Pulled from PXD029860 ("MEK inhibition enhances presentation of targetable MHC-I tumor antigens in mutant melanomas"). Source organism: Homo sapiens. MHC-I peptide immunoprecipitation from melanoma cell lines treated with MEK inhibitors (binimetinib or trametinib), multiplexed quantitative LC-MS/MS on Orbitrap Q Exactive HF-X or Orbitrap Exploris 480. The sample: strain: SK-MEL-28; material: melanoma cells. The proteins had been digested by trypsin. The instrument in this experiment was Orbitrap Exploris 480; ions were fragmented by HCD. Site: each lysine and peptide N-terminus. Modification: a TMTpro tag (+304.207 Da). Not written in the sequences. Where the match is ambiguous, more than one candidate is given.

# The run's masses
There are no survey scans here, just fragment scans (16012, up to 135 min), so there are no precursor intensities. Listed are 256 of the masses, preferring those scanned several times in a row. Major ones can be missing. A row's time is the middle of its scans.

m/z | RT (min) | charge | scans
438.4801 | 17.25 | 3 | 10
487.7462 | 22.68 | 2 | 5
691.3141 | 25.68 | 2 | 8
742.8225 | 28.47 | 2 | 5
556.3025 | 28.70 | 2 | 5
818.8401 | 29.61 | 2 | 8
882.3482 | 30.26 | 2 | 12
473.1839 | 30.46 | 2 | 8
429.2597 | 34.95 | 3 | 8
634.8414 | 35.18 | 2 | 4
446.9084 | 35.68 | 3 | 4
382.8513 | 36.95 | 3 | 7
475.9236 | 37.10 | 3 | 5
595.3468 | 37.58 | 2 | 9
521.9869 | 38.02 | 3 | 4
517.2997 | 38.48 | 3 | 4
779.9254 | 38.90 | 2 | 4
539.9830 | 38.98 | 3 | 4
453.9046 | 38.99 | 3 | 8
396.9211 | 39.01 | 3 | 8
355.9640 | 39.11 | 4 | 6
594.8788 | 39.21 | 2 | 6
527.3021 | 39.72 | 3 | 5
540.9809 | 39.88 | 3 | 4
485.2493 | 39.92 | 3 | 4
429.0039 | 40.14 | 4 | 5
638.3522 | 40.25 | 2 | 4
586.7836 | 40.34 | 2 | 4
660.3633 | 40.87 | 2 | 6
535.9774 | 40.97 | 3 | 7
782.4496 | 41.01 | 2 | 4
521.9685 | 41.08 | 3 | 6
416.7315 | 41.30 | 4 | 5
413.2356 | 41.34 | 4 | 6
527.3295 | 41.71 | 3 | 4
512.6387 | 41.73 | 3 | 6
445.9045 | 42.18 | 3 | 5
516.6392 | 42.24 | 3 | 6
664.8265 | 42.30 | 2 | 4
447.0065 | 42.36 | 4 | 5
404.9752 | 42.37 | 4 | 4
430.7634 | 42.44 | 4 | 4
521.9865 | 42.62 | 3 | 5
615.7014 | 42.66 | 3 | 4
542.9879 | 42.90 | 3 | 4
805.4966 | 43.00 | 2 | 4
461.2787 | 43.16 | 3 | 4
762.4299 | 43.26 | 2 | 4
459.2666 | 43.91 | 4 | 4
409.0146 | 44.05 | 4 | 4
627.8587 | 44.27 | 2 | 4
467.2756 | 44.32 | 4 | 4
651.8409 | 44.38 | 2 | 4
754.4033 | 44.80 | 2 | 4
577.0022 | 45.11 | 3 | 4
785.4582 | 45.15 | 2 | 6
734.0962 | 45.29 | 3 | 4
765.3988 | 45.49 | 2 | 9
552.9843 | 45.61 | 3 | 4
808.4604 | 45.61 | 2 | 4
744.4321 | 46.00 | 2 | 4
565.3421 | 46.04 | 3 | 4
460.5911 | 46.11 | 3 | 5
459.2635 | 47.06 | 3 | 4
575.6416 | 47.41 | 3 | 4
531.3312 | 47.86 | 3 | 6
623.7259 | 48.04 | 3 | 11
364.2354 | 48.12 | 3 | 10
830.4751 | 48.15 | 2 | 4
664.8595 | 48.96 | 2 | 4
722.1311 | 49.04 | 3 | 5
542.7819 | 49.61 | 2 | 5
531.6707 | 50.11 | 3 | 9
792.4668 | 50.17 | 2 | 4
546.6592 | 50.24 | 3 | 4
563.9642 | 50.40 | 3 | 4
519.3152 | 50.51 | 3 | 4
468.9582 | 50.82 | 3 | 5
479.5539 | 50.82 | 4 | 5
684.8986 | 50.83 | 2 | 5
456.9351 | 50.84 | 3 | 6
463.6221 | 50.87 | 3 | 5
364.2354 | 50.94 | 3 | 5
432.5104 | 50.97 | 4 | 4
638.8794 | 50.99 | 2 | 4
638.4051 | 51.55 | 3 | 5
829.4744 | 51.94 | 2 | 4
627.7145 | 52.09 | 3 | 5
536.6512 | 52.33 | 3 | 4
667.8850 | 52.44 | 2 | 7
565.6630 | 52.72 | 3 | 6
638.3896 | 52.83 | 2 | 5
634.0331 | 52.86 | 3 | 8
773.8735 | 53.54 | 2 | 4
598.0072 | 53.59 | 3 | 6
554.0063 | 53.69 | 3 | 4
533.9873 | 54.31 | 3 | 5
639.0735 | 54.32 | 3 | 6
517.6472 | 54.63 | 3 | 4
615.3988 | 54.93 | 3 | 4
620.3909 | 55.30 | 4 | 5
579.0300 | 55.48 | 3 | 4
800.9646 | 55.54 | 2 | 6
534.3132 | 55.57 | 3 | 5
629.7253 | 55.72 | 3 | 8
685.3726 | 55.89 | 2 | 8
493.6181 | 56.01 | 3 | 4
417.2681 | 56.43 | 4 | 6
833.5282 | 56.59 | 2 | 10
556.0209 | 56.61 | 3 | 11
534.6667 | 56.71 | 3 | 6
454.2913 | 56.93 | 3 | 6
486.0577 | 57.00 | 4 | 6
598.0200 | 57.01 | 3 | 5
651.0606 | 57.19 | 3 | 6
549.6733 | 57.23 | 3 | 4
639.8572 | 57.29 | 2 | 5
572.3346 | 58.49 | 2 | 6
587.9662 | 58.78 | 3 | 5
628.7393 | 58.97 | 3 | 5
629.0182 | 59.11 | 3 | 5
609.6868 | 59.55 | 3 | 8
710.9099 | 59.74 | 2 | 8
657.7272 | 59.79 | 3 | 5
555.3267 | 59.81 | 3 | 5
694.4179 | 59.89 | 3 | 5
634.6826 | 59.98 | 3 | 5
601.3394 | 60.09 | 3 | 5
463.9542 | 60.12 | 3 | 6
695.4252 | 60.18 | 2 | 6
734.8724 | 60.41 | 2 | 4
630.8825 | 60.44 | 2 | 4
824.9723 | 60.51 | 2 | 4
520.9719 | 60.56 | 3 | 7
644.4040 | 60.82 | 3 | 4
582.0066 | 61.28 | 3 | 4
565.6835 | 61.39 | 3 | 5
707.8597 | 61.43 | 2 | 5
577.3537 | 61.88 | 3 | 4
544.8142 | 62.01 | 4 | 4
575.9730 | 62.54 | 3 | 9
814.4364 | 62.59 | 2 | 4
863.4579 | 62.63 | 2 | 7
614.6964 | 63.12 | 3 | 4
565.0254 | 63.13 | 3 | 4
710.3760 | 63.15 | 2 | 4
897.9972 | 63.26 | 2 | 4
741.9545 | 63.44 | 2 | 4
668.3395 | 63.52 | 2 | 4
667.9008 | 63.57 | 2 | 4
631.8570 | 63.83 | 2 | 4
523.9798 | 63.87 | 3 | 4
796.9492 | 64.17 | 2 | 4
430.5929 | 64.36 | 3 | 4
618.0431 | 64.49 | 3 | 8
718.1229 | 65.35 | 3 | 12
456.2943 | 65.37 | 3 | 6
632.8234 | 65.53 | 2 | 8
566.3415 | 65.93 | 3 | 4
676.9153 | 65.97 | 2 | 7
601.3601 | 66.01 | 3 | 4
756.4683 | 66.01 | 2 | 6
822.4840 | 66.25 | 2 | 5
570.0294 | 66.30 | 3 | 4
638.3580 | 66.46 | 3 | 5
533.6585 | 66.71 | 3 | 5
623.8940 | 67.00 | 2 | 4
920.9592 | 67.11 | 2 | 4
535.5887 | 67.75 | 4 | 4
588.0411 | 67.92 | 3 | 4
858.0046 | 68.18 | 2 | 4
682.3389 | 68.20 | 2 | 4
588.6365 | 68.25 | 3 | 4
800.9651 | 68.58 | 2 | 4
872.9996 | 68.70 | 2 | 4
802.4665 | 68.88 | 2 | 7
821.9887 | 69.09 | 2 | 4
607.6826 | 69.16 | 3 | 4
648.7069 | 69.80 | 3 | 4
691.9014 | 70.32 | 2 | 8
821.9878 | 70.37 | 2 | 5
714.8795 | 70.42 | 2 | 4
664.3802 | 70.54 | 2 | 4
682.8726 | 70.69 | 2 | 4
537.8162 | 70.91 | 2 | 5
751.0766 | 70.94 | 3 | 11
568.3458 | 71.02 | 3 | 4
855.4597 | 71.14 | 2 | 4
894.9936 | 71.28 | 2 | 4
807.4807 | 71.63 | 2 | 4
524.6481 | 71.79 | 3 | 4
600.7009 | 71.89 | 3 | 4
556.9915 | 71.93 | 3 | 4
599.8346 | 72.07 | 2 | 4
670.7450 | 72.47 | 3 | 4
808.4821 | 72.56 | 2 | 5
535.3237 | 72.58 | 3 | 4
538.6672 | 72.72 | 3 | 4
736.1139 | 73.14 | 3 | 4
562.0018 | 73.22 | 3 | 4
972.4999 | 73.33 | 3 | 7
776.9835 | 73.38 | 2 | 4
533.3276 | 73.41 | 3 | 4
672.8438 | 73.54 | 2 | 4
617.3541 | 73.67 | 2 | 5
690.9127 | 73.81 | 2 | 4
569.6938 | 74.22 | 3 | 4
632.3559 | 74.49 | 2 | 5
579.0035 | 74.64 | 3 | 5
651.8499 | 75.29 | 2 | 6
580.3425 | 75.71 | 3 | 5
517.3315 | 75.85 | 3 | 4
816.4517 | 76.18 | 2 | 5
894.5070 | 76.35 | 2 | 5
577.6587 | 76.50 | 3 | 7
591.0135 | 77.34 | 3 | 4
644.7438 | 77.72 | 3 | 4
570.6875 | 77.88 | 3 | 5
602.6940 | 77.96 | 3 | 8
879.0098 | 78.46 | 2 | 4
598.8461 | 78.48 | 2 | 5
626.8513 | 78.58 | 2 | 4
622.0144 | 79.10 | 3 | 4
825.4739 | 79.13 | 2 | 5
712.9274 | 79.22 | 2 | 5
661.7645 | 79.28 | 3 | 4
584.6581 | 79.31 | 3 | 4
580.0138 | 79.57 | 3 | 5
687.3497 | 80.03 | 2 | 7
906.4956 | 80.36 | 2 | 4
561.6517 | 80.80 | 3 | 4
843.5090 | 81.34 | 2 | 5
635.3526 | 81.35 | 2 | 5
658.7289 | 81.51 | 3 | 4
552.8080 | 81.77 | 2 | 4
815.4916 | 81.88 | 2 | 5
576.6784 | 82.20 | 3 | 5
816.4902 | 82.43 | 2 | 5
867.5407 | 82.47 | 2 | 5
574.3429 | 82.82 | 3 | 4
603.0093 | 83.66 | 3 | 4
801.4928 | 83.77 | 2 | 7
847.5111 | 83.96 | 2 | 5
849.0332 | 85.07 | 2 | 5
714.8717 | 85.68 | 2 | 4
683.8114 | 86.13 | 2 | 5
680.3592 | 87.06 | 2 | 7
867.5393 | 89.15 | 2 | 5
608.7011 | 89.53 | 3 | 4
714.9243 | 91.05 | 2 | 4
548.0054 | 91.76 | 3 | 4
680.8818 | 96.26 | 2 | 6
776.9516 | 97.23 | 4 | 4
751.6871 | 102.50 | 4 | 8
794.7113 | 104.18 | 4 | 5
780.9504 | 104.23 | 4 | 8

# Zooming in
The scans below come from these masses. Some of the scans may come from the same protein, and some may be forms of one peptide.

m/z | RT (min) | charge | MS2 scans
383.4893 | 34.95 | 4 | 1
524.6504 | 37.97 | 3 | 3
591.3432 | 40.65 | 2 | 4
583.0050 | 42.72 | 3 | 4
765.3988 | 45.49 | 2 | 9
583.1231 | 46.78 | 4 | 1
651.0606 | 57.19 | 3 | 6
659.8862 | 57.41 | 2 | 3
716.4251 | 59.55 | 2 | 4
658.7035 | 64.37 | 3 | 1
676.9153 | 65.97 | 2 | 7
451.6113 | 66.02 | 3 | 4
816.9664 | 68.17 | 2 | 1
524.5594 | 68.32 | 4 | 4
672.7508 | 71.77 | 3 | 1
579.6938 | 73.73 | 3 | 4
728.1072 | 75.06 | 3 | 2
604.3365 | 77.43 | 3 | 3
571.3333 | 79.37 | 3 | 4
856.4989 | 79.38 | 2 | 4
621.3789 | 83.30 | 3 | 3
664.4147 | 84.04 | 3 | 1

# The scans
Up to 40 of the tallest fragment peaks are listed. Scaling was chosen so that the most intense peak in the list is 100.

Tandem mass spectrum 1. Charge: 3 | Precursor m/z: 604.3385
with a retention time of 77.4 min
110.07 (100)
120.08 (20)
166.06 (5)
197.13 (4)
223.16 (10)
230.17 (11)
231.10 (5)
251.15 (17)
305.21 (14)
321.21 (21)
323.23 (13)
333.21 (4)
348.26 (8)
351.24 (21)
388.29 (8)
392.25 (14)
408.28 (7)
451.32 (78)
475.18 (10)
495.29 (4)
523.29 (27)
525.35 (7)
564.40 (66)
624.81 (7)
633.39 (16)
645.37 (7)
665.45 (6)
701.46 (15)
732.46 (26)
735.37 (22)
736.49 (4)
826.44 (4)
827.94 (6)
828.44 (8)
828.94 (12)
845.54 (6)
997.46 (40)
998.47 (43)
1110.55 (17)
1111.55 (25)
Potential peptides: {"SMPDFDLHLK": "99%"}
From: Neuroblast differentiation-associated protein AHNAK (AHNAK, Q09666)
Ions assigned:
immonium H 110.07
immonium F 120.08
internal LH-CO 223.16
internal LH 251.15
intact tag 305.21
y3(2+) 351.24
b1 392.25
y1 451.32
internal PDFD 475.18
a2 495.29
b2 523.29
y2 564.40
y3 701.46
b4 735.37
b6 997.46
b6 M+1 998.47
b7 1110.55

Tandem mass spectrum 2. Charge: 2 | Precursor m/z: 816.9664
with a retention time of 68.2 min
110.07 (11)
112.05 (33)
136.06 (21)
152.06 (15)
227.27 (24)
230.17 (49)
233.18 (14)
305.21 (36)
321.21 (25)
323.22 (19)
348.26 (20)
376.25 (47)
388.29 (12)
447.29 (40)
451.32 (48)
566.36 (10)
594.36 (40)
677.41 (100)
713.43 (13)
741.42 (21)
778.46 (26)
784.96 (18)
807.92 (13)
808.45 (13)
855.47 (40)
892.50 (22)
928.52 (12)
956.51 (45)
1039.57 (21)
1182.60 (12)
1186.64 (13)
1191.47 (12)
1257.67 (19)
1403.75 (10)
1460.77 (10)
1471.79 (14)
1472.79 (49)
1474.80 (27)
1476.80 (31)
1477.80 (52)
Potential peptides: {"AAFFNTPEK": "99%"}
From: H(+)/Cl(-) exchange transporter 7 (CLCN7, P51798)
Ions assigned:
intact tag 305.21
a1 348.26
b1 376.25
b2 447.29
y1 451.32
a3 566.36
b3 594.36
y3 677.41
a4 713.43
b4 741.42
y4 778.46
parent-NH3(2+) 808.45
b5 855.47
y5 892.50
a6 928.52
b6 956.51
y6 1039.57
b8 1182.60
y7 1186.64
y8 1257.67

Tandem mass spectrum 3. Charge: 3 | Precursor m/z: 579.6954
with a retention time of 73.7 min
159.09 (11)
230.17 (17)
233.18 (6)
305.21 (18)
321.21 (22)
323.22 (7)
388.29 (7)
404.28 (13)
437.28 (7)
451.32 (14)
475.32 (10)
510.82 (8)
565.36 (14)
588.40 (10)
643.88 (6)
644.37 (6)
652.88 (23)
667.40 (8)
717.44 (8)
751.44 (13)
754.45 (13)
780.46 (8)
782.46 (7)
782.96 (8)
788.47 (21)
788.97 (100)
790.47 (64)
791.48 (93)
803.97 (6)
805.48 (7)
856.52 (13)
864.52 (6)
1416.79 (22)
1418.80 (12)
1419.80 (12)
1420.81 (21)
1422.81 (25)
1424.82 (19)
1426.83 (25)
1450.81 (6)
Potential peptides: {"VALERIWNK": "99%"}
From: Cytochrome c oxidase assembly factor 8 (COA8, Q96IL0)
Ions assigned:
immonium W 159.09
intact tag 305.21
b1 404.28
b5(2+) 437.28
y1 451.32
b2 475.32
y5(2+) 510.82
y2 565.36
b3 588.40
b8(2+) 643.88
y8(2+) 667.40
b4 717.44
y3 751.44
b5-NH3 856.52
y4 864.52

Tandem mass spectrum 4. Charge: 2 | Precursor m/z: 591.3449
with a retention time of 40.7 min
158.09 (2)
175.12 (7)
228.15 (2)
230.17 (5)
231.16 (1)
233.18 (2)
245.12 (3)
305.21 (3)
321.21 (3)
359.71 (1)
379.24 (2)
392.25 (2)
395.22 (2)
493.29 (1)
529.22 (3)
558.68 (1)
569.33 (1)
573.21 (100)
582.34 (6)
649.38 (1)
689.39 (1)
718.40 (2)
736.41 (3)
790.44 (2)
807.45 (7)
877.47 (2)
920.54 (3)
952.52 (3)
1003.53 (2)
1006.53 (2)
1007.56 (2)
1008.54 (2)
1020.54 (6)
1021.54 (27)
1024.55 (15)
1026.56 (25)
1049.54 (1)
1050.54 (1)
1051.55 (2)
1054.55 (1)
Potential peptides: {"STVGSAISR": "99%"}
From: Tumor protein D54 (TPD52L2, O43399)
Ions assigned:
y1-NH3 158.09
y1 175.12
y2-NH3 245.12
intact tag 305.21
b1 392.25
b2 493.29
parent-H2O(2+) 582.34
b4 649.38
y7 689.39
b5-H2O 718.40
b5 736.41
y8 790.44
b6 807.45
b7 920.54
b8 1007.56

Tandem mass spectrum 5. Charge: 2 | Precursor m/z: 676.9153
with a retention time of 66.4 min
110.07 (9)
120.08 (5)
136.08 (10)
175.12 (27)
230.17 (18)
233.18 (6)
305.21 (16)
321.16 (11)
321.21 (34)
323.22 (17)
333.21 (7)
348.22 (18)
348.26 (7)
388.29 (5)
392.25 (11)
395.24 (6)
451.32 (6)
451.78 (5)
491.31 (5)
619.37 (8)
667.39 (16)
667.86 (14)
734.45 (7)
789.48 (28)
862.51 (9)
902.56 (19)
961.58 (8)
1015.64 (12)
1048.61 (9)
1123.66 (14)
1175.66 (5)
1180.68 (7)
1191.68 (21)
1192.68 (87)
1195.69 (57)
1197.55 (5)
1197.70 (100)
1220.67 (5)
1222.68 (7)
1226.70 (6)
Potential peptides: {"SVQGIIIYR": "99%"}
From: ADP/ATP translocase 2 (SLC25A5, P05141) (or a close relative)
Ions assigned:
immonium Y 136.08
y1 175.12
intact tag 305.21
y2-NH3 321.16
b1 392.25
b2 491.31
b3 619.37
y6 734.45
b5 789.48
y7 862.51
b6 902.56
y8 961.58
b7 1015.64

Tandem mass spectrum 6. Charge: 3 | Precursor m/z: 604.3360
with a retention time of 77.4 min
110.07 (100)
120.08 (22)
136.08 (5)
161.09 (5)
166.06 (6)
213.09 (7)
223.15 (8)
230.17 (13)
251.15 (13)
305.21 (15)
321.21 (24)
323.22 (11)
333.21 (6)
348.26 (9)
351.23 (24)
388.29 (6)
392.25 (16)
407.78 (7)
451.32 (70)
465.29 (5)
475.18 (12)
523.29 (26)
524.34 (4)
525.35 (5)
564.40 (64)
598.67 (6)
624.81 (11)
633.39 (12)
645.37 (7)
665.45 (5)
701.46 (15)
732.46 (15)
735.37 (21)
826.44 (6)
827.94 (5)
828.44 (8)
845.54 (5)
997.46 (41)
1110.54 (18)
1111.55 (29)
The same precursor as scan 1 and at about the same time. The peaks in common include that scan's b2, b4, b6, b7, y1, y2, y3 and y3(2+).
Potential peptides: {"SMPDFDLHLK": "99%"}
From: Neuroblast differentiation-associated protein AHNAK (AHNAK, Q09666)
Ions assigned:
immonium H 110.07
immonium F 120.08
internal PD 213.09
internal LH-CO 223.15
internal LH 251.15
intact tag 305.21
y3(2+) 351.23
b1 392.25
y4(2+) 407.78
y1 451.32
y5(2+) 465.29
internal PDFD 475.18
b2 523.29
y2 564.40
parent-NH3(3+) 598.67
y3 701.46
b4 735.37
b6 997.46
b7 1110.54

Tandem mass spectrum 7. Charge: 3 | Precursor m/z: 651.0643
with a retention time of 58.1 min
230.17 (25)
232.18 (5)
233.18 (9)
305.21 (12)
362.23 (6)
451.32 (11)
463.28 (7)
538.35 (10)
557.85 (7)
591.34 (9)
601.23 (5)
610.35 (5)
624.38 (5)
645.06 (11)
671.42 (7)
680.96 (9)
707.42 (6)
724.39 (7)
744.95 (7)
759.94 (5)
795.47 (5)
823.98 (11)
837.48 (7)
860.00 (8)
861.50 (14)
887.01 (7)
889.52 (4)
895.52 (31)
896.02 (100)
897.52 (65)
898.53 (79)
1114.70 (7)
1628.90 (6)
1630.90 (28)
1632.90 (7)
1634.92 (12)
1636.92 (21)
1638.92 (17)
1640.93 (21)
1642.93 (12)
Potential peptides: {"GTFGGLGSKSK": "99%"}
From: Neuroblast differentiation-associated protein AHNAK (AHNAK, Q09666)
Ions assigned:
intact tag 305.21
b1 362.23
y1 451.32
b2 463.28
y2 538.35
y5(2+) 557.85
b3 610.35
parent-H2O(3+) 645.06
y8(2+) 671.42
b9(2+) 707.42
b5 724.39
y9(2+) 744.95
y10(2+) 795.47
b6 837.48
y5 1114.70

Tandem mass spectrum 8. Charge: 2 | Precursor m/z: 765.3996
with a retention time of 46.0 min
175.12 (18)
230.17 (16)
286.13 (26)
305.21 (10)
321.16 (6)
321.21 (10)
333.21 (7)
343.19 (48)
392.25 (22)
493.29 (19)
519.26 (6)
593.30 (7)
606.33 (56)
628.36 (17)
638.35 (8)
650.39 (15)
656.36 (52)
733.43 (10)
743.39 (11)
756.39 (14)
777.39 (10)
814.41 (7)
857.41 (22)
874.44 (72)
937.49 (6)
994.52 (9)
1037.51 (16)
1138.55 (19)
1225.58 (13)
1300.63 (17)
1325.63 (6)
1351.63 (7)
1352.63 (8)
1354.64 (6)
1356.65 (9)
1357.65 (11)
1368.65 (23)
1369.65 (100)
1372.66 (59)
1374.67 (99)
Potential peptides: {"STYPPSGPTYR": "99%"}
From: Acid ceramidase (ASAH1, Q13510)
Ions assigned:
y1 175.12
intact tag 305.21
y2-NH3 321.16
b1 392.25
b2 493.29
y9(2+) 519.26
y5 593.30
a3 628.36
b3-H2O 638.35
b3 656.36
parent-H2O(2+) 756.39
y7 777.39
y8-NH3 857.41
y8 874.44
b6 937.49
b7 994.52
y9 1037.51
y10 1138.55

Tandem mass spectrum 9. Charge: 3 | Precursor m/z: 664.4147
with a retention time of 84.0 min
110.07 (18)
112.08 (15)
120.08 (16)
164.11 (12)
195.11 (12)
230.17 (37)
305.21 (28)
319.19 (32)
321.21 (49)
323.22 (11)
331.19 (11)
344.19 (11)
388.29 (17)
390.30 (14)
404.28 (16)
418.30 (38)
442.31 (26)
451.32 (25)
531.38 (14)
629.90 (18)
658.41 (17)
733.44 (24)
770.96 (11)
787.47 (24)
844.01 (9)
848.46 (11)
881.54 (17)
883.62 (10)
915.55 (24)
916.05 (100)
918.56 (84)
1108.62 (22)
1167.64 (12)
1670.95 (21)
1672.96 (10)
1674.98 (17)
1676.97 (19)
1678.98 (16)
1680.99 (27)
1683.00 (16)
Potential peptides: {"IISDIFDKK": "98%"}
From: Interferon-induced, double-stranded RNA-activated protein kinase (EIF2AK2, P19525)
Ions assigned:
immonium F 120.08
intact tag 305.21
a1 390.30
b1 418.30
y2(2+) 442.31
y1 451.32
b2 531.38
y5(2+) 629.90
parent-H2O(3+) 658.41
b4 733.44
b8(2+) 770.96
y8(2+) 787.47
y2 883.62
b7 1108.62

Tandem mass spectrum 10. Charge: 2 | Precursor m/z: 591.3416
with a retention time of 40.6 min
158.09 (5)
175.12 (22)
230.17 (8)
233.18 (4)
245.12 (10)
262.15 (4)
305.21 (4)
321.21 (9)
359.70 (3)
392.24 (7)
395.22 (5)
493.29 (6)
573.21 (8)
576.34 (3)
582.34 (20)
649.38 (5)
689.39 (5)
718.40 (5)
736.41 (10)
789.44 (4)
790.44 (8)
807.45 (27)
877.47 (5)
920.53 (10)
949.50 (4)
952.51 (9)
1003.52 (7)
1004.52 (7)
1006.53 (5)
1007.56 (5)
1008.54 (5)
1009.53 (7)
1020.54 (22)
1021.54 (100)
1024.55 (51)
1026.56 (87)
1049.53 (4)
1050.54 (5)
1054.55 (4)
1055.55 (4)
The same precursor as scan 4 and at about the same time. Shared peaks include scan 4's b4, b5, b6, b7, b8, y1, y7 and y8.
Potential peptides: {"STVGSAISR": "99%"}
From: Tumor protein D54 (TPD52L2, O43399)
Ions assigned:
y1-NH3 158.09
y1 175.12
y2-NH3 245.12
y2 262.15
intact tag 305.21
b1 392.24
b2 493.29
parent-H2O(2+) 582.34
b4 649.38
y7 689.39
b5-H2O 718.40
b5 736.41
b6-H2O 789.44
y8 790.44
b6 807.45
b7 920.53
b8 1007.56

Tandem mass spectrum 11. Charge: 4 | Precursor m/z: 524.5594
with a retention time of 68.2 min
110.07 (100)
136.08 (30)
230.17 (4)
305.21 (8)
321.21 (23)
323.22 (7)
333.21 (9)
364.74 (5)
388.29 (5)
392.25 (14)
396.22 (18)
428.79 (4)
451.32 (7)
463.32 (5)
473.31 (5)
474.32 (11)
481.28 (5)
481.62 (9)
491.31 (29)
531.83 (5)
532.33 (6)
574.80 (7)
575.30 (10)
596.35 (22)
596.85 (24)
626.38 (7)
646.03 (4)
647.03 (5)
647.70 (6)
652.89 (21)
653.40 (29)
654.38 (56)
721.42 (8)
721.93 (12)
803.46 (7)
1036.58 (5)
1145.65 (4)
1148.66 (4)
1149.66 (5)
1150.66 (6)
Potential peptides: {"SVYHLEDIVRQK": "99%"}
From: E3 ubiquitin-protein ligase TRIP12 (TRIP12, Q14669)
Ions assigned:
immonium H 110.07
immonium Y 136.08
intact tag 305.21
b1 392.25
b4(2+) 396.22
y1 451.32
a2 463.32
b2-H2O 473.31
y5(2+) 474.32
y9(3+) 481.28
y9(3+) M+1 481.62
b2 491.31
y6(2+) 531.83
y6(2+) M+1 532.33
b7(2+) 574.80
b7(2+) M+1 575.30
y7(2+) 596.35
y7(2+) M+1 596.85
a3 626.38
y8(2+) 652.89
y8(2+) M+1 653.40
b3 654.38
y9(2+) 721.42
y9(2+) M+1 721.93

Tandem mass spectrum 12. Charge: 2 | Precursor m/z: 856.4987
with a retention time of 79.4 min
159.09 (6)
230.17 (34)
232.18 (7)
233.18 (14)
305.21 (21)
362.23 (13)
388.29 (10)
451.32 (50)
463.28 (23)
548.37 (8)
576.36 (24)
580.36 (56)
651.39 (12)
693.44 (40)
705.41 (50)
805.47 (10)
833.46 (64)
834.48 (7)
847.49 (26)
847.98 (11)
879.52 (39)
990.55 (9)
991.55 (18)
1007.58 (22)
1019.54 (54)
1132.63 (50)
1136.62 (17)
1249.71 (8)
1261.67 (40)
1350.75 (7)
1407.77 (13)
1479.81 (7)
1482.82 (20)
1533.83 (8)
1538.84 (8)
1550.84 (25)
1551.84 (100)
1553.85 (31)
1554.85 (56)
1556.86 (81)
Potential peptides: {"GTLEQWIEK": "99%"}
From: Interferon-induced, double-stranded RNA-activated protein kinase (EIF2AK2, P19525)
Ions assigned:
immonium W 159.09
intact tag 305.21
b1 362.23
y1 451.32
b2 463.28
a3 548.37
b3 576.36
y2 580.36
y3 693.44
b4 705.41
a5 805.47
b5 833.46
parent-H2O(2+) 847.49
parent-NH3(2+) 847.98
y4 879.52
y5-NH3 990.55
a6 991.55
y5 1007.58
b6 1019.54
b7 1132.63
y6 1136.62
y7 1249.71
b8 1261.67
y8 1350.75

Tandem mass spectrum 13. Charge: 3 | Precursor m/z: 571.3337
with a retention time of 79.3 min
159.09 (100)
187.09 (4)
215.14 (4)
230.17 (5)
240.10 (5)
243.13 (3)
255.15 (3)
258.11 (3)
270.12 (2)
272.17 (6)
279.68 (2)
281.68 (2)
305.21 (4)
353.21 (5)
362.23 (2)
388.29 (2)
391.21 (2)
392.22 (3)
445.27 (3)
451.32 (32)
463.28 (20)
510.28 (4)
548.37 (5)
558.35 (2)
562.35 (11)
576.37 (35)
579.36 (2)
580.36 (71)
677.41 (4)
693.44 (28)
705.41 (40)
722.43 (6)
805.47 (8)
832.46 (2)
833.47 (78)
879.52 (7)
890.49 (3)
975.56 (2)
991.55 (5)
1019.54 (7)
The same neutral mass as scan 12, in a different charge state and at about the same time. Shared peaks include that scan's b3, b4, b5, b6, y1, y2, y3 and y4.
Potential peptides: {"GTLEQWIEK": "99%"}
From: Interferon-induced, double-stranded RNA-activated protein kinase (EIF2AK2, P19525)
Ions assigned:
immonium W 159.09
internal TL 215.14
internal EQ-H2O 240.10
internal LE 243.13
internal EQ 258.11
y2-H2O(2+) 281.68
intact tag 305.21
b1 362.23
b2-H2O 445.27
y1 451.32
b2 463.28
a3 548.37
b3-H2O 558.35
y2-H2O 562.35
b3 576.37
y2 580.36
a4 677.41
y3 693.44
b4 705.41
a5 805.47
b5 833.47
y4 879.52
a6 991.55
b6 1019.54

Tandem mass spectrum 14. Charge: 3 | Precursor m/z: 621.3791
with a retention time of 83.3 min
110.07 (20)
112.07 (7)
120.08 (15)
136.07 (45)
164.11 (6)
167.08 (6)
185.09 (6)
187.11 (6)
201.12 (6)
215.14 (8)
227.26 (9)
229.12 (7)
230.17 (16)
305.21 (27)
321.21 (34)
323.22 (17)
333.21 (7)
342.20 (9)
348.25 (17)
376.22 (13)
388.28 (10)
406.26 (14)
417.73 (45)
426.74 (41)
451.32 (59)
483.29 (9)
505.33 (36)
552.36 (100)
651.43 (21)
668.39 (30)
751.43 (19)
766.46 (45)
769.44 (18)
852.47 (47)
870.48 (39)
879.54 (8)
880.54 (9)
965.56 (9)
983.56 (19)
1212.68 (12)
Potential peptides: {"TVYTTLIDVTK": "99%"}
From: Acid ceramidase (ASAH1, Q13510)
Ions assigned:
immonium Y 136.07
internal VT 201.12
internal TL 215.14
internal ID 229.12
intact tag 305.21
internal LID 342.20
b1 406.26
y1 451.32
b2 505.33
y2 552.36
y3 651.43
b3 668.39
b4-H2O 751.43
y4 766.46
b4 769.44
b5-H2O 852.47
b5 870.48
y5 879.54
b6-H2O 965.56
b6 983.56

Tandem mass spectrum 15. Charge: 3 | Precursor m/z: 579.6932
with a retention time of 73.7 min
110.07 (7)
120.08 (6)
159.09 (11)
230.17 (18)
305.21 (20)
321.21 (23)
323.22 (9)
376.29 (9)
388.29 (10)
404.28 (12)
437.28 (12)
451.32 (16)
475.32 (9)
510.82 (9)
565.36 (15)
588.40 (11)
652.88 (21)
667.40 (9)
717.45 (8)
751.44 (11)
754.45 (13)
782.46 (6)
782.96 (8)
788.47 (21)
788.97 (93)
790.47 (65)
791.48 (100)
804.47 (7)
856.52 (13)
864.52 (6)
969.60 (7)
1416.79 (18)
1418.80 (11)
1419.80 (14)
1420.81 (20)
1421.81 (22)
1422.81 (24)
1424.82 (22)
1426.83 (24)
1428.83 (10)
Same precursor as scan 3 and at about the same time. Shared peaks include scan 3's b4, b5(2+), y1, y2, y3, y4, y5(2+) and y8(2+).
Potential peptides: {"VALERIWNK": "99%"}
From: Cytochrome c oxidase assembly factor 8 (COA8, Q96IL0)
Ions assigned:
immonium W 159.09
intact tag 305.21
a1 376.29
b1 404.28
b5(2+) 437.28
y1 451.32
b2 475.32
y5(2+) 510.82
y2 565.36
b3 588.40
y8(2+) 667.40
b4 717.45
y3 751.44
b5-NH3 856.52
y4 864.52
b6-NH3 969.60

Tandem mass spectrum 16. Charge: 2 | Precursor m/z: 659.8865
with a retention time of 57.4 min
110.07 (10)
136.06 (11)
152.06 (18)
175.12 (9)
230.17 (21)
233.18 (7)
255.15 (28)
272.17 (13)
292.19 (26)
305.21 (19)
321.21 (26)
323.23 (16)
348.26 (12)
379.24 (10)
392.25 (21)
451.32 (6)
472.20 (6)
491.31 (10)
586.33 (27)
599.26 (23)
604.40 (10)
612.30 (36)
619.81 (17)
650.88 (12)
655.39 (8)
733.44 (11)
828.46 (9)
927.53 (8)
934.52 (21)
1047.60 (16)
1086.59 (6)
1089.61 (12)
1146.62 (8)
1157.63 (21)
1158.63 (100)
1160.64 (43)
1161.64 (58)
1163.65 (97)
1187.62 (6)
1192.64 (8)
Potential peptides: {"SVLEGSGLPR": "99%"}
From: Tudor domain-containing protein 3 (TDRD3, Q9H7E2)
Ions assigned:
y1 175.12
y2-NH3 255.15
y2 272.17
intact tag 305.21
b1 392.25
b2 491.31
y6 586.33
b3 604.40
parent-H2O(2+) 650.88
b4 733.44
y8 828.46
y9 927.53
b7 934.52
b8 1047.60

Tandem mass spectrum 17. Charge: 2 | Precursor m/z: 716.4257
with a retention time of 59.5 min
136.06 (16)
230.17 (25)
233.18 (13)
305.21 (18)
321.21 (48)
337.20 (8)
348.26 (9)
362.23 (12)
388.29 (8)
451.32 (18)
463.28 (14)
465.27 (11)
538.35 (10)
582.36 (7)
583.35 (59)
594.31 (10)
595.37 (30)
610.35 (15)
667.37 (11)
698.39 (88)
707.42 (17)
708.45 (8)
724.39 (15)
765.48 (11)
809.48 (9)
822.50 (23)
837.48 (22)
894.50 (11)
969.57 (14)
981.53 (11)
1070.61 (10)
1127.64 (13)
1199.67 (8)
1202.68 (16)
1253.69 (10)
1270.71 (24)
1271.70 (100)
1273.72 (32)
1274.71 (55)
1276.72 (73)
Compared with scan 7, the neutral mass is about 519.33 Da lighter. The peaks in common include that scan's b1, b2, b3, b5, b6, y1 and y2. Moved by the same mass: scan 7's y5 to 595.37 (y3 here).
Potential peptides: {"GTFGGLGSK": "99%"}
From: Neuroblast differentiation-associated protein AHNAK (AHNAK, Q09666)
Ions assigned:
intact tag 305.21
b1 362.23
y1 451.32
b2 463.28
y2 538.35
a3 582.36
y3 595.37
b3 610.35
b4 667.37
parent-H2O(2+) 707.42
y4 708.45
b5 724.39
y5 765.48
a6 809.48
y6 822.50
b6 837.48
b7 894.50
y7 969.57
b8 981.53
y8 1070.61

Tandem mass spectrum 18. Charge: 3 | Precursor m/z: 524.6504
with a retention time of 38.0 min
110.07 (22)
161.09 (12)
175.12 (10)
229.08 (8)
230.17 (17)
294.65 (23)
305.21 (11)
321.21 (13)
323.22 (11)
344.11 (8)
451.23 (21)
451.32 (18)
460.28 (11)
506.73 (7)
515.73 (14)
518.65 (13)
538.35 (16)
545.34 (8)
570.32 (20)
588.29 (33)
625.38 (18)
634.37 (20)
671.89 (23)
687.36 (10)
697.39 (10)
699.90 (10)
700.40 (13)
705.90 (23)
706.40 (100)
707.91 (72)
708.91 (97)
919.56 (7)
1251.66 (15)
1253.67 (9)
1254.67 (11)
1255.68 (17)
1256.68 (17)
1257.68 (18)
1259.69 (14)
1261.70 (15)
Potential peptides: {"RTIGSGASSK": "75%"}
From: E3 ubiquitin-protein ligase TRIP12 (TRIP12, Q14669), if the peptide is right
Ions assigned:
intact tag 305.21
y1 451.32
parent-H2O(3+) 518.65
y2 538.35
b2-NH3 545.34
y3 625.38

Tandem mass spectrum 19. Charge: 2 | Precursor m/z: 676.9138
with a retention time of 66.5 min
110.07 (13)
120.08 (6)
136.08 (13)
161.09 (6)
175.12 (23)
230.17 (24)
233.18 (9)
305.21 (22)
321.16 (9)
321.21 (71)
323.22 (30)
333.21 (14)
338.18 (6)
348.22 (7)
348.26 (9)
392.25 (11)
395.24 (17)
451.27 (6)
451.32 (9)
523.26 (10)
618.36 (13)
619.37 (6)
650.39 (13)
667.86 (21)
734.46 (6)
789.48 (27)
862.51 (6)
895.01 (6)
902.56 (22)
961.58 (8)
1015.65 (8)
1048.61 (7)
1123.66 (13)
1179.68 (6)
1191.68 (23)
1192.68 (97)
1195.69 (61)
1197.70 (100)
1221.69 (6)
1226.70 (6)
The same precursor as scan 5 and at about the same time. Recurring here: that scan's b3, b5, b6, b7, y1, y6, y7 and y8.
Potential peptides: {"SVQGIIIYR": "99%"}
From: ADP/ATP translocase 2 (SLC25A5, P05141) (or a close relative)
Ions assigned:
immonium Y 136.08
y1 175.12
intact tag 305.21
y2-NH3 321.16
y2 338.18
b1 392.25
y3 451.27
b3 619.37
y6 734.46
b5 789.48
y7 862.51
b6 902.56
y8 961.58
b7 1015.65

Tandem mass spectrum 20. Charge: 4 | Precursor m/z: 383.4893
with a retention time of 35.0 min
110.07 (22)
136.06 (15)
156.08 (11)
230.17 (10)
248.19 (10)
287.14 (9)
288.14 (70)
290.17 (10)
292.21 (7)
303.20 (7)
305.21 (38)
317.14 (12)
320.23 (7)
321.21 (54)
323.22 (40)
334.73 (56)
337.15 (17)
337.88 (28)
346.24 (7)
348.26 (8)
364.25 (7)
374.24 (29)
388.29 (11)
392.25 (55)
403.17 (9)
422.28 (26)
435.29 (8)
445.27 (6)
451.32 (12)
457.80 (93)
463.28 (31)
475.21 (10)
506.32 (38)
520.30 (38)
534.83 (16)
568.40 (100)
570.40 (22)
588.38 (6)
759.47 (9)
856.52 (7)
Potential peptides: {"SAGPAVRHK": "99%"}
From: E3 ubiquitin-protein ligase TRIP12 (TRIP12, Q14669)
Ions assigned:
immonium H 110.07
intact tag 305.21
y6(3+) 337.88
a1 364.25
b1 392.25
y4(2+) 422.28
a2 435.29
b2-H2O 445.27
y1 451.32
y5(2+) 457.80
b2 463.28
y6(2+) 506.32
b3 520.30
y7(2+) 534.83
y2 588.38

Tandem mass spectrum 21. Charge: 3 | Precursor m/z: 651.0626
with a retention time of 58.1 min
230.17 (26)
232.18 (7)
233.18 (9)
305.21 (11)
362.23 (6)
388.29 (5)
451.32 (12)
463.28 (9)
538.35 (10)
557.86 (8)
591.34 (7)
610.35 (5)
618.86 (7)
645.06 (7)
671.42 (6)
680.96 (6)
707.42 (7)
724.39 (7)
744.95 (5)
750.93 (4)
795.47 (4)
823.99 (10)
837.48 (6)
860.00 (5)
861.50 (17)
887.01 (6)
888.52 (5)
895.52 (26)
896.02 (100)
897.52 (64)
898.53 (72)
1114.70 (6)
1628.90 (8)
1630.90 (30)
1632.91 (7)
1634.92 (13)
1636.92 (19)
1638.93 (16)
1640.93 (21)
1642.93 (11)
The same precursor as scan 7 and at about the same time. Recurring here: scan 7's b9(2+), y1, y2, y5, y5(2+), y8(2+), y9(2+) and y10(2+).
Potential peptides: {"GTFGGLGSKSK": "99%"}
From: Neuroblast differentiation-associated protein AHNAK (AHNAK, Q09666)
Ions assigned:
intact tag 305.21
b1 362.23
y1 451.32
b2 463.28
y2 538.35
y5(2+) 557.86
b3 610.35
parent-H2O(3+) 645.06
y8(2+) 671.42
b9(2+) 707.42
b5 724.39
y9(2+) 744.95
b10(2+) 750.93
y10(2+) 795.47
b6 837.48
y5 1114.70

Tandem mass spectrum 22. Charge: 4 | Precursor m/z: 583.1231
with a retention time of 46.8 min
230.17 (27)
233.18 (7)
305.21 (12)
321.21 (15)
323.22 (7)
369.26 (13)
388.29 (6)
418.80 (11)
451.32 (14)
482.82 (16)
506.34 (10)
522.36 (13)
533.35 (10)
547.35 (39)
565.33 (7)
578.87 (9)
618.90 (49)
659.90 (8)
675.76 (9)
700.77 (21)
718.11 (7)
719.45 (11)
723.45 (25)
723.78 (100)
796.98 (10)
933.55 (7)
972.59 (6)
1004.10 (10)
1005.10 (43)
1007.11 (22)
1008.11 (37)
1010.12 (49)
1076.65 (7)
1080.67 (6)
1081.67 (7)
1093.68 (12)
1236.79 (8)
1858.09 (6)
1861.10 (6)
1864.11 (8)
Potential peptides: {"KVQEPQGKAK": "99%"}
From: Vitamin K epoxide reductase complex subunit 1 (VKORC1, Q9BQB6)
Ions assigned:
intact tag 305.21
b1(2+) 369.26
b2(2+) 418.80
y1 451.32
b3(2+) 482.82
y4(2+) 506.34
y2 522.36
b4(2+) 547.35
parent-NH3(4+) 578.87
y6(2+) 618.90
b6(2+) 659.90
y9(2+) 796.98
b4-NH3 1076.65
b4 1093.68
y6 1236.79

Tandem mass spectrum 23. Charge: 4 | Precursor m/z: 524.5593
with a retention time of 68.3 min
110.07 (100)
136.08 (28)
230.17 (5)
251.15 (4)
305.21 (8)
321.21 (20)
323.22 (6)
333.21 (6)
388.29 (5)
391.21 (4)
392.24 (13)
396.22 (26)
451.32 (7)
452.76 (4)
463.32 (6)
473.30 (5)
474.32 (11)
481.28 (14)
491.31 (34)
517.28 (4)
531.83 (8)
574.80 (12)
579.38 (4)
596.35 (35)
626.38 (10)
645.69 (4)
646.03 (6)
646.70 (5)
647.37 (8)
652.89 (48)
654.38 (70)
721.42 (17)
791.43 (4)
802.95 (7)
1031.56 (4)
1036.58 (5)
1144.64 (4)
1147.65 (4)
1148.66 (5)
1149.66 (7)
Same precursor as scan 11 and at about the same time. Recurring here: that scan's b7(2+), y1, y5(2+), y6(2+), y7(2+), y8(2+), y9(2+) and y9(3+).
Potential peptides: {"SVYHLEDIVRQK": "99%"}
From: E3 ubiquitin-protein ligase TRIP12 (TRIP12, Q14669)
Ions assigned:
immonium H 110.07
immonium Y 136.08
internal HL 251.15
intact tag 305.21
b1 392.24
b4(2+) 396.22
y1 451.32
b5(2+) 452.76
a2 463.32
b2-H2O 473.30
y5(2+) 474.32
y9(3+) 481.28
b2 491.31
b6(2+) 517.28
y6(2+) 531.83
b7(2+) 574.80
y2 579.38
y7(2+) 596.35
a3 626.38
y8(2+) 652.89
b3 654.38
y9(2+) 721.42
b4 791.43
y10(2+) 802.95

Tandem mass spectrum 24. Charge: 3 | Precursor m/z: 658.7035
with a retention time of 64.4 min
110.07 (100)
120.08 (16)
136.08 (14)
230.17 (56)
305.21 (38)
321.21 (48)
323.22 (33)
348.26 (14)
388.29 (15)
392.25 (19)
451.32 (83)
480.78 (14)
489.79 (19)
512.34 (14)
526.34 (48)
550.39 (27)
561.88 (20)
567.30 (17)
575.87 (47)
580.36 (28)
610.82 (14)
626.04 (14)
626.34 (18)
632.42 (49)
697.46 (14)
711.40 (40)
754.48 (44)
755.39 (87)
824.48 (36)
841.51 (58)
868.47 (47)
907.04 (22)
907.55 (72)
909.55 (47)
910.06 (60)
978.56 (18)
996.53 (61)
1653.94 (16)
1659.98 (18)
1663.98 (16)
Potential peptides: {"SSFEIQHSGFVK": "99%"}
From: E3 ubiquitin-protein ligase TRIP12 (TRIP12, Q14669)
Ions assigned:
immonium H 110.07
immonium F 120.08
intact tag 305.21
b1 392.25
y1 451.32
y6-H2O(2+) 480.78
y6(2+) 489.79
y2 550.39
b7(2+) 567.30
b8(2+) 610.82
b3 626.34
y3 697.46
y4 754.48
b4 755.39
y5-NH3 824.48
y5 841.51
b5 868.47
y6 978.56
b6 996.53

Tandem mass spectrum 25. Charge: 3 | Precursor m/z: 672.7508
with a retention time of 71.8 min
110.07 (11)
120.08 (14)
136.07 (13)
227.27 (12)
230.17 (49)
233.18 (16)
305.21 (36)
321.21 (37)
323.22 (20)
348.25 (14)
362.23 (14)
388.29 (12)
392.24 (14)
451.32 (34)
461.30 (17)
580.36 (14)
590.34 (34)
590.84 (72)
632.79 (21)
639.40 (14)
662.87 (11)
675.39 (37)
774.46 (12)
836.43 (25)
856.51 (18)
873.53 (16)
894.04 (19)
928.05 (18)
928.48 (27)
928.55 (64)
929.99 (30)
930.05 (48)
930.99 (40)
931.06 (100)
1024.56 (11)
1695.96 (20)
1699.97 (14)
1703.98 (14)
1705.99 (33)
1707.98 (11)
Potential peptides: {"GVVDVVMKEK": "90%"}
From: Ribosome-releasing factor 2, mitochondrial (GFM2, Q969S9)
Ions assigned:
intact tag 305.21
b1 362.23
y1 451.32
b2 461.30
y2 580.36
b4 675.39
b5 774.46
b6 873.53

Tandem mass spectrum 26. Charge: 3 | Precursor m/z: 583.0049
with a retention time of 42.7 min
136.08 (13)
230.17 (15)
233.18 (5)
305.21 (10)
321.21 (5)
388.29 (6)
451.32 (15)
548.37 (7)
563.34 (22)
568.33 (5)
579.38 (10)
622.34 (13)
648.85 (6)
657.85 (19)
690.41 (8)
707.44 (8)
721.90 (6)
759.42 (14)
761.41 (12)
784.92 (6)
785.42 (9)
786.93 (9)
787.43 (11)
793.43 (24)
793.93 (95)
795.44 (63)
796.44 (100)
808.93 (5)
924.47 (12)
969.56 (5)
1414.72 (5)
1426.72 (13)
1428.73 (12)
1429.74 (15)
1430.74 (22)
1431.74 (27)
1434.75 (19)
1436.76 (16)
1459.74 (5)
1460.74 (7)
Potential peptides: {"TTDRYVQQK": "99%"}
From: Metastasis-associated protein MTA1 (MTA1, Q13330) (or a close relative)
Ions assigned:
immonium Y 136.08
intact tag 305.21
y1 451.32
y6(2+) 563.34
y2 579.38
b3 622.34
b8(2+) 648.85
y3-NH3 690.41
y3 707.44
b4-NH3 761.41
b5-NH3 924.47
y5 969.56

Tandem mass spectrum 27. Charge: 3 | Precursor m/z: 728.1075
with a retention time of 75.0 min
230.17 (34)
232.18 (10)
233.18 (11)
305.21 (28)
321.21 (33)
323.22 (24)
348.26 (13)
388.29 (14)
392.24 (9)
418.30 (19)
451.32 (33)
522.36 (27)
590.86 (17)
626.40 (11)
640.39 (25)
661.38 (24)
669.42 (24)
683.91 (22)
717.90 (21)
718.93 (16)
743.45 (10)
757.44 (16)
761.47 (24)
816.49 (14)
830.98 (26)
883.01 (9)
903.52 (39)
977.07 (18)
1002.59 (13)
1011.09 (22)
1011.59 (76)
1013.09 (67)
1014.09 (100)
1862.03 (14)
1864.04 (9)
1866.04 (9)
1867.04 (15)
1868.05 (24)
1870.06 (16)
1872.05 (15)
Potential peptides: {"IQDKSVSFFAK": "99%"}
From: Elongator complex protein 6 (ELP6, Q0PNE2)
Ions assigned:
intact tag 305.21
b1 418.30
y1 451.32
y2 522.36
b5(2+) 590.86
b6(2+) 640.39
b3 661.38
y3 669.42
b7(2+) 683.91
b8(2+) 757.44
y8(2+) 761.47
y4 816.49
b9(2+) 830.98
y10(2+) 883.01
y5 903.52
y6 1002.59

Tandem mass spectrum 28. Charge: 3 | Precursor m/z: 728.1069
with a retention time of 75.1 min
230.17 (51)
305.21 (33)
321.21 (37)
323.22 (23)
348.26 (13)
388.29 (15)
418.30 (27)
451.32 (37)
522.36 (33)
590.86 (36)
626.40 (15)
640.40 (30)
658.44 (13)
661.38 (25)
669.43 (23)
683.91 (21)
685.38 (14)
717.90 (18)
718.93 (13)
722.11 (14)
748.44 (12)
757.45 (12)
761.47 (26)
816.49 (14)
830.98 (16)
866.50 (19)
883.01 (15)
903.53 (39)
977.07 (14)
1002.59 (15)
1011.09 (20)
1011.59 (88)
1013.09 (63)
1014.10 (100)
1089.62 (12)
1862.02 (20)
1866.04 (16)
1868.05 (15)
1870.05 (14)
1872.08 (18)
The same precursor as scan 27 and at about the same time. Shared peaks include that scan's y1, y2, y3, y4, y5, y6, y8(2+) and y10(2+).
Potential peptides: {"IQDKSVSFFAK": "99%"}
From: Elongator complex protein 6 (ELP6, Q0PNE2)
Ions assigned:
intact tag 305.21
b1 418.30
y1 451.32
y2 522.36
b5(2+) 590.86
b6(2+) 640.40
b3 661.38
y3 669.43
b7(2+) 683.91
b8-H2O(2+) 748.44
b8(2+) 757.45
y8(2+) 761.47
y4 816.49
b9(2+) 830.98
b10(2+) 866.50
y10(2+) 883.01
y5 903.53
y6 1002.59
y7 1089.62

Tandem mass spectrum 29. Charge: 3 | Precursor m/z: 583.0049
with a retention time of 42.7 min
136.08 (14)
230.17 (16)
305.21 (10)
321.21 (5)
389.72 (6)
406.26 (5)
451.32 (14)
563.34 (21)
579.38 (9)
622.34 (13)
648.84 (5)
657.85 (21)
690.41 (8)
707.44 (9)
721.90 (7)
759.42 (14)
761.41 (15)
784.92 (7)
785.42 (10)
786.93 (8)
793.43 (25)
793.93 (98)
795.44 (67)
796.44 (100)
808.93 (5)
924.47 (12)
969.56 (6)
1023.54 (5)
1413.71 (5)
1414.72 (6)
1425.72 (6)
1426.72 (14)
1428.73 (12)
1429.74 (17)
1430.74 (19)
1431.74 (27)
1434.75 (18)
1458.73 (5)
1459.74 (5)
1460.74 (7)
The same precursor as scan 26 and at about the same time. The peaks in common include scan 26's b3, b8(2+), y1, y2, y3, y5 and y6(2+).
Potential peptides: {"TTDRYVQQK": "99%"}
From: Metastasis-associated protein MTA1 (MTA1, Q13330) (or a close relative)
Ions assigned:
immonium Y 136.08
intact tag 305.21
b4(2+) 389.72
b1 406.26
y1 451.32
y6(2+) 563.34
y2 579.38
b3 622.34
b8(2+) 648.84
y3-NH3 690.41
y3 707.44
b4-NH3 761.41
b5-NH3 924.47
y5 969.56
b6-NH3 1023.54

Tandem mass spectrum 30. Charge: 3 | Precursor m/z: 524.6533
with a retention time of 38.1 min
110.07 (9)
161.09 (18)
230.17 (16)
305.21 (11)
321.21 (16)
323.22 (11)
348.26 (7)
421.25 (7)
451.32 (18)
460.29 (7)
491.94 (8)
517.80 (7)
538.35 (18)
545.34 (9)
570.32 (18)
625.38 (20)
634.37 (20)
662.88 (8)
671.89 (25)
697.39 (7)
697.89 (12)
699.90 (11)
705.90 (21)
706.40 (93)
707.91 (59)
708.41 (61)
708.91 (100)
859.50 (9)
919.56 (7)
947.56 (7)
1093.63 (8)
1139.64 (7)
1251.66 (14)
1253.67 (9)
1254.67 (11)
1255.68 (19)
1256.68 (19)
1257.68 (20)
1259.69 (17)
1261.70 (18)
Potential peptides: {"RTIGSGASSK": "55%"}
From: E3 ubiquitin-protein ligase TRIP12 (TRIP12, Q14669), if the peptide is right
Ions assigned:
intact tag 305.21
y1 451.32
b8(2+) 517.80
y2 538.35
b2-NH3 545.34
y3 625.38
b6-NH3 859.50
a7 919.56
b7 947.56

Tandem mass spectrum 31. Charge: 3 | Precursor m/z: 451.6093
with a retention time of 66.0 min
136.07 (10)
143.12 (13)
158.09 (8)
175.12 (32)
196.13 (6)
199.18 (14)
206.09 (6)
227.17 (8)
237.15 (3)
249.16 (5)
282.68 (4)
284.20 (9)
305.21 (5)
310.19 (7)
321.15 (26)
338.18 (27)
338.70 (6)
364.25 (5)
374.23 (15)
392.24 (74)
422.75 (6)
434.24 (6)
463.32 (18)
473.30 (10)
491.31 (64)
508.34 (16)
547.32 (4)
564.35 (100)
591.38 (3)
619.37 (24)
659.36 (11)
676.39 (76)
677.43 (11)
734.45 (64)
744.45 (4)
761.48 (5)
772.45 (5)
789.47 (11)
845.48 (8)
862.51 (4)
Same neutral mass as scan 19, in a different charge state and at about the same time. Recurring here: that scan's b1, b3, b5, y1, y2, y6 and y7.
Potential peptides: {"SVQGIIIYR": "90%"}
From: ADP/ATP translocase 2 (SLC25A5, P05141) (or a close relative)
Ions assigned:
immonium Y 136.07
y1-NH3 158.09
y1 175.12
internal II-CO 199.18
internal II 227.17
y4(2+) 282.68
internal GII 284.20
intact tag 305.21
y2-NH3 321.15
y2 338.18
a1 364.25
b1 392.24
y3-NH3 434.24
a2 463.32
b2-H2O 473.30
b2 491.31
y4-NH3 547.32
y4 564.35
a3 591.38
b3 619.37
b4-NH3 659.36
b4 676.39
y5 677.43
y6 734.45
a5 761.48
b5-NH3 772.45
b5 789.47
y7-NH3 845.48
y7 862.51

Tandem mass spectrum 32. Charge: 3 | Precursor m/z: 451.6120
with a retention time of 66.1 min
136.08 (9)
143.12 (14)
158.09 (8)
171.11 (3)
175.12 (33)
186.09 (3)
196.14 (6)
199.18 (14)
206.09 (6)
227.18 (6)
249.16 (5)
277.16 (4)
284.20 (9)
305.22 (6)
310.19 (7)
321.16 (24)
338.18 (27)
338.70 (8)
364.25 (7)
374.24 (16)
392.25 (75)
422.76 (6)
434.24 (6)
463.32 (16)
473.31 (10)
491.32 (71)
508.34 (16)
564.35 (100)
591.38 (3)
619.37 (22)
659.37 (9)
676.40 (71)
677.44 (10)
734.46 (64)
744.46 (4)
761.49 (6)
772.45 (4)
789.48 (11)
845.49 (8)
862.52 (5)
Same neutral mass as scan 19, at another charge and at about the same time. The peaks in common include scan 19's b1, b3, b5, y1, y2, y6 and y7.
Potential peptides: {"SVQGIIIYR": "99%"}
From: ADP/ATP translocase 2 (SLC25A5, P05141) (or a close relative)
Ions assigned:
immonium Y 136.08
internal GI-CO 143.12
y1-NH3 158.09
internal GI 171.11
y1 175.12
internal QG 186.09
internal II-CO 199.18
internal II 227.18
internal IY-CO 249.16
internal IY 277.16
internal GII 284.20
intact tag 305.22
y2-NH3 321.16
y2 338.18
a1 364.25
b1 392.25
y3-NH3 434.24
a2 463.32
b2-H2O 473.31
b2 491.32
y4 564.35
a3 591.38
b3 619.37
b4-NH3 659.37
b4 676.40
y5 677.44
y6 734.46
a5 761.49
b5-NH3 772.45
b5 789.48
y7-NH3 845.49
y7 862.52

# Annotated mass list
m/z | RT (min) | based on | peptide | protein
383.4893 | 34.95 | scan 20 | SAGPAVRHK | TRIP12
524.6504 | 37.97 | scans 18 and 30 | RTIGSGASSK (uncertain) | TRIP12, if the peptide is right
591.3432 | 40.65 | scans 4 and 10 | STVGSAISR | TPD52L2
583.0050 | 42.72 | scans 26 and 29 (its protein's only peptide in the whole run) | TTDRYVQQK | MTA1 (or a close relative) (rests on one peptide)
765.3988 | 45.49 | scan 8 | STYPPSGPTYR | ASAH1
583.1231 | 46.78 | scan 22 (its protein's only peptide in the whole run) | KVQEPQGKAK | VKORC1 (rests on one peptide)
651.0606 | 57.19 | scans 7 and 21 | GTFGGLGSKSK | AHNAK
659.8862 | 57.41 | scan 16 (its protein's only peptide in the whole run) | SVLEGSGLPR | TDRD3 (rests on one peptide)
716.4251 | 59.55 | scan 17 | GTFGGLGSK | AHNAK
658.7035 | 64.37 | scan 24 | SSFEIQHSGFVK | TRIP12
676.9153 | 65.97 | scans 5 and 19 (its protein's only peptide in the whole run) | SVQGIIIYR | SLC25A5 (or a close relative) (rests on one peptide)
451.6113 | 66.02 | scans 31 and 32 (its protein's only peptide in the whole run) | SVQGIIIYR | SLC25A5 (or a close relative) (rests on one peptide)
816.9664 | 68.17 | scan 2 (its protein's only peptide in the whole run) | AAFFNTPEK | CLCN7 (rests on one peptide)
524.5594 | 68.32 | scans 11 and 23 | SVYHLEDIVRQK | TRIP12
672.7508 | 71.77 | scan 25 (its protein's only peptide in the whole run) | GVVDVVMKEK | GFM2 (rests on one peptide)
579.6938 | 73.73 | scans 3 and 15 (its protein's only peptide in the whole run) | VALERIWNK | COA8 (rests on one peptide)
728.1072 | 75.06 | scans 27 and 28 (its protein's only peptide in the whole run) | IQDKSVSFFAK | ELP6 (rests on one peptide)
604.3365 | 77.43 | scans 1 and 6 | SMPDFDLHLK | AHNAK
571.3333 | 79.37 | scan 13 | GTLEQWIEK | EIF2AK2
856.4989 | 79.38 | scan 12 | GTLEQWIEK | EIF2AK2
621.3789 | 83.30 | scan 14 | TVYTTLIDVTK | ASAH1
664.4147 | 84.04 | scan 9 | IISDIFDKK | EIF2AK2

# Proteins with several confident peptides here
- Scans 1, 6, 7, 17 and 21: 3 peptides of Neuroblast differentiation-associated protein AHNAK (AHNAK, Q09666). These scans cover residues 2580-2589 and 5823-5833 of its 5890 residues.
- Scans 8 and 14: 2 peptides of Acid ceramidase (ASAH1, Q13510). These scans cover residues 34-44 and 368-378 of its 395 residues.
- Scans 9, 12 and 13: 2 peptides of Interferon-induced, double-stranded RNA-activated protein kinase (EIF2AK2, P19525). These scans cover residues 372-380 and 502-510 of its 551 residues.
- Scans 11, 20, 23 and 24: 3 peptides of E3 ubiquitin-protein ligase TRIP12 (TRIP12, Q14669). These scans cover residues 849-857, 1154-1165 and 1748-1759 of its 1992 residues. Scans 18 and 30 may belong here too.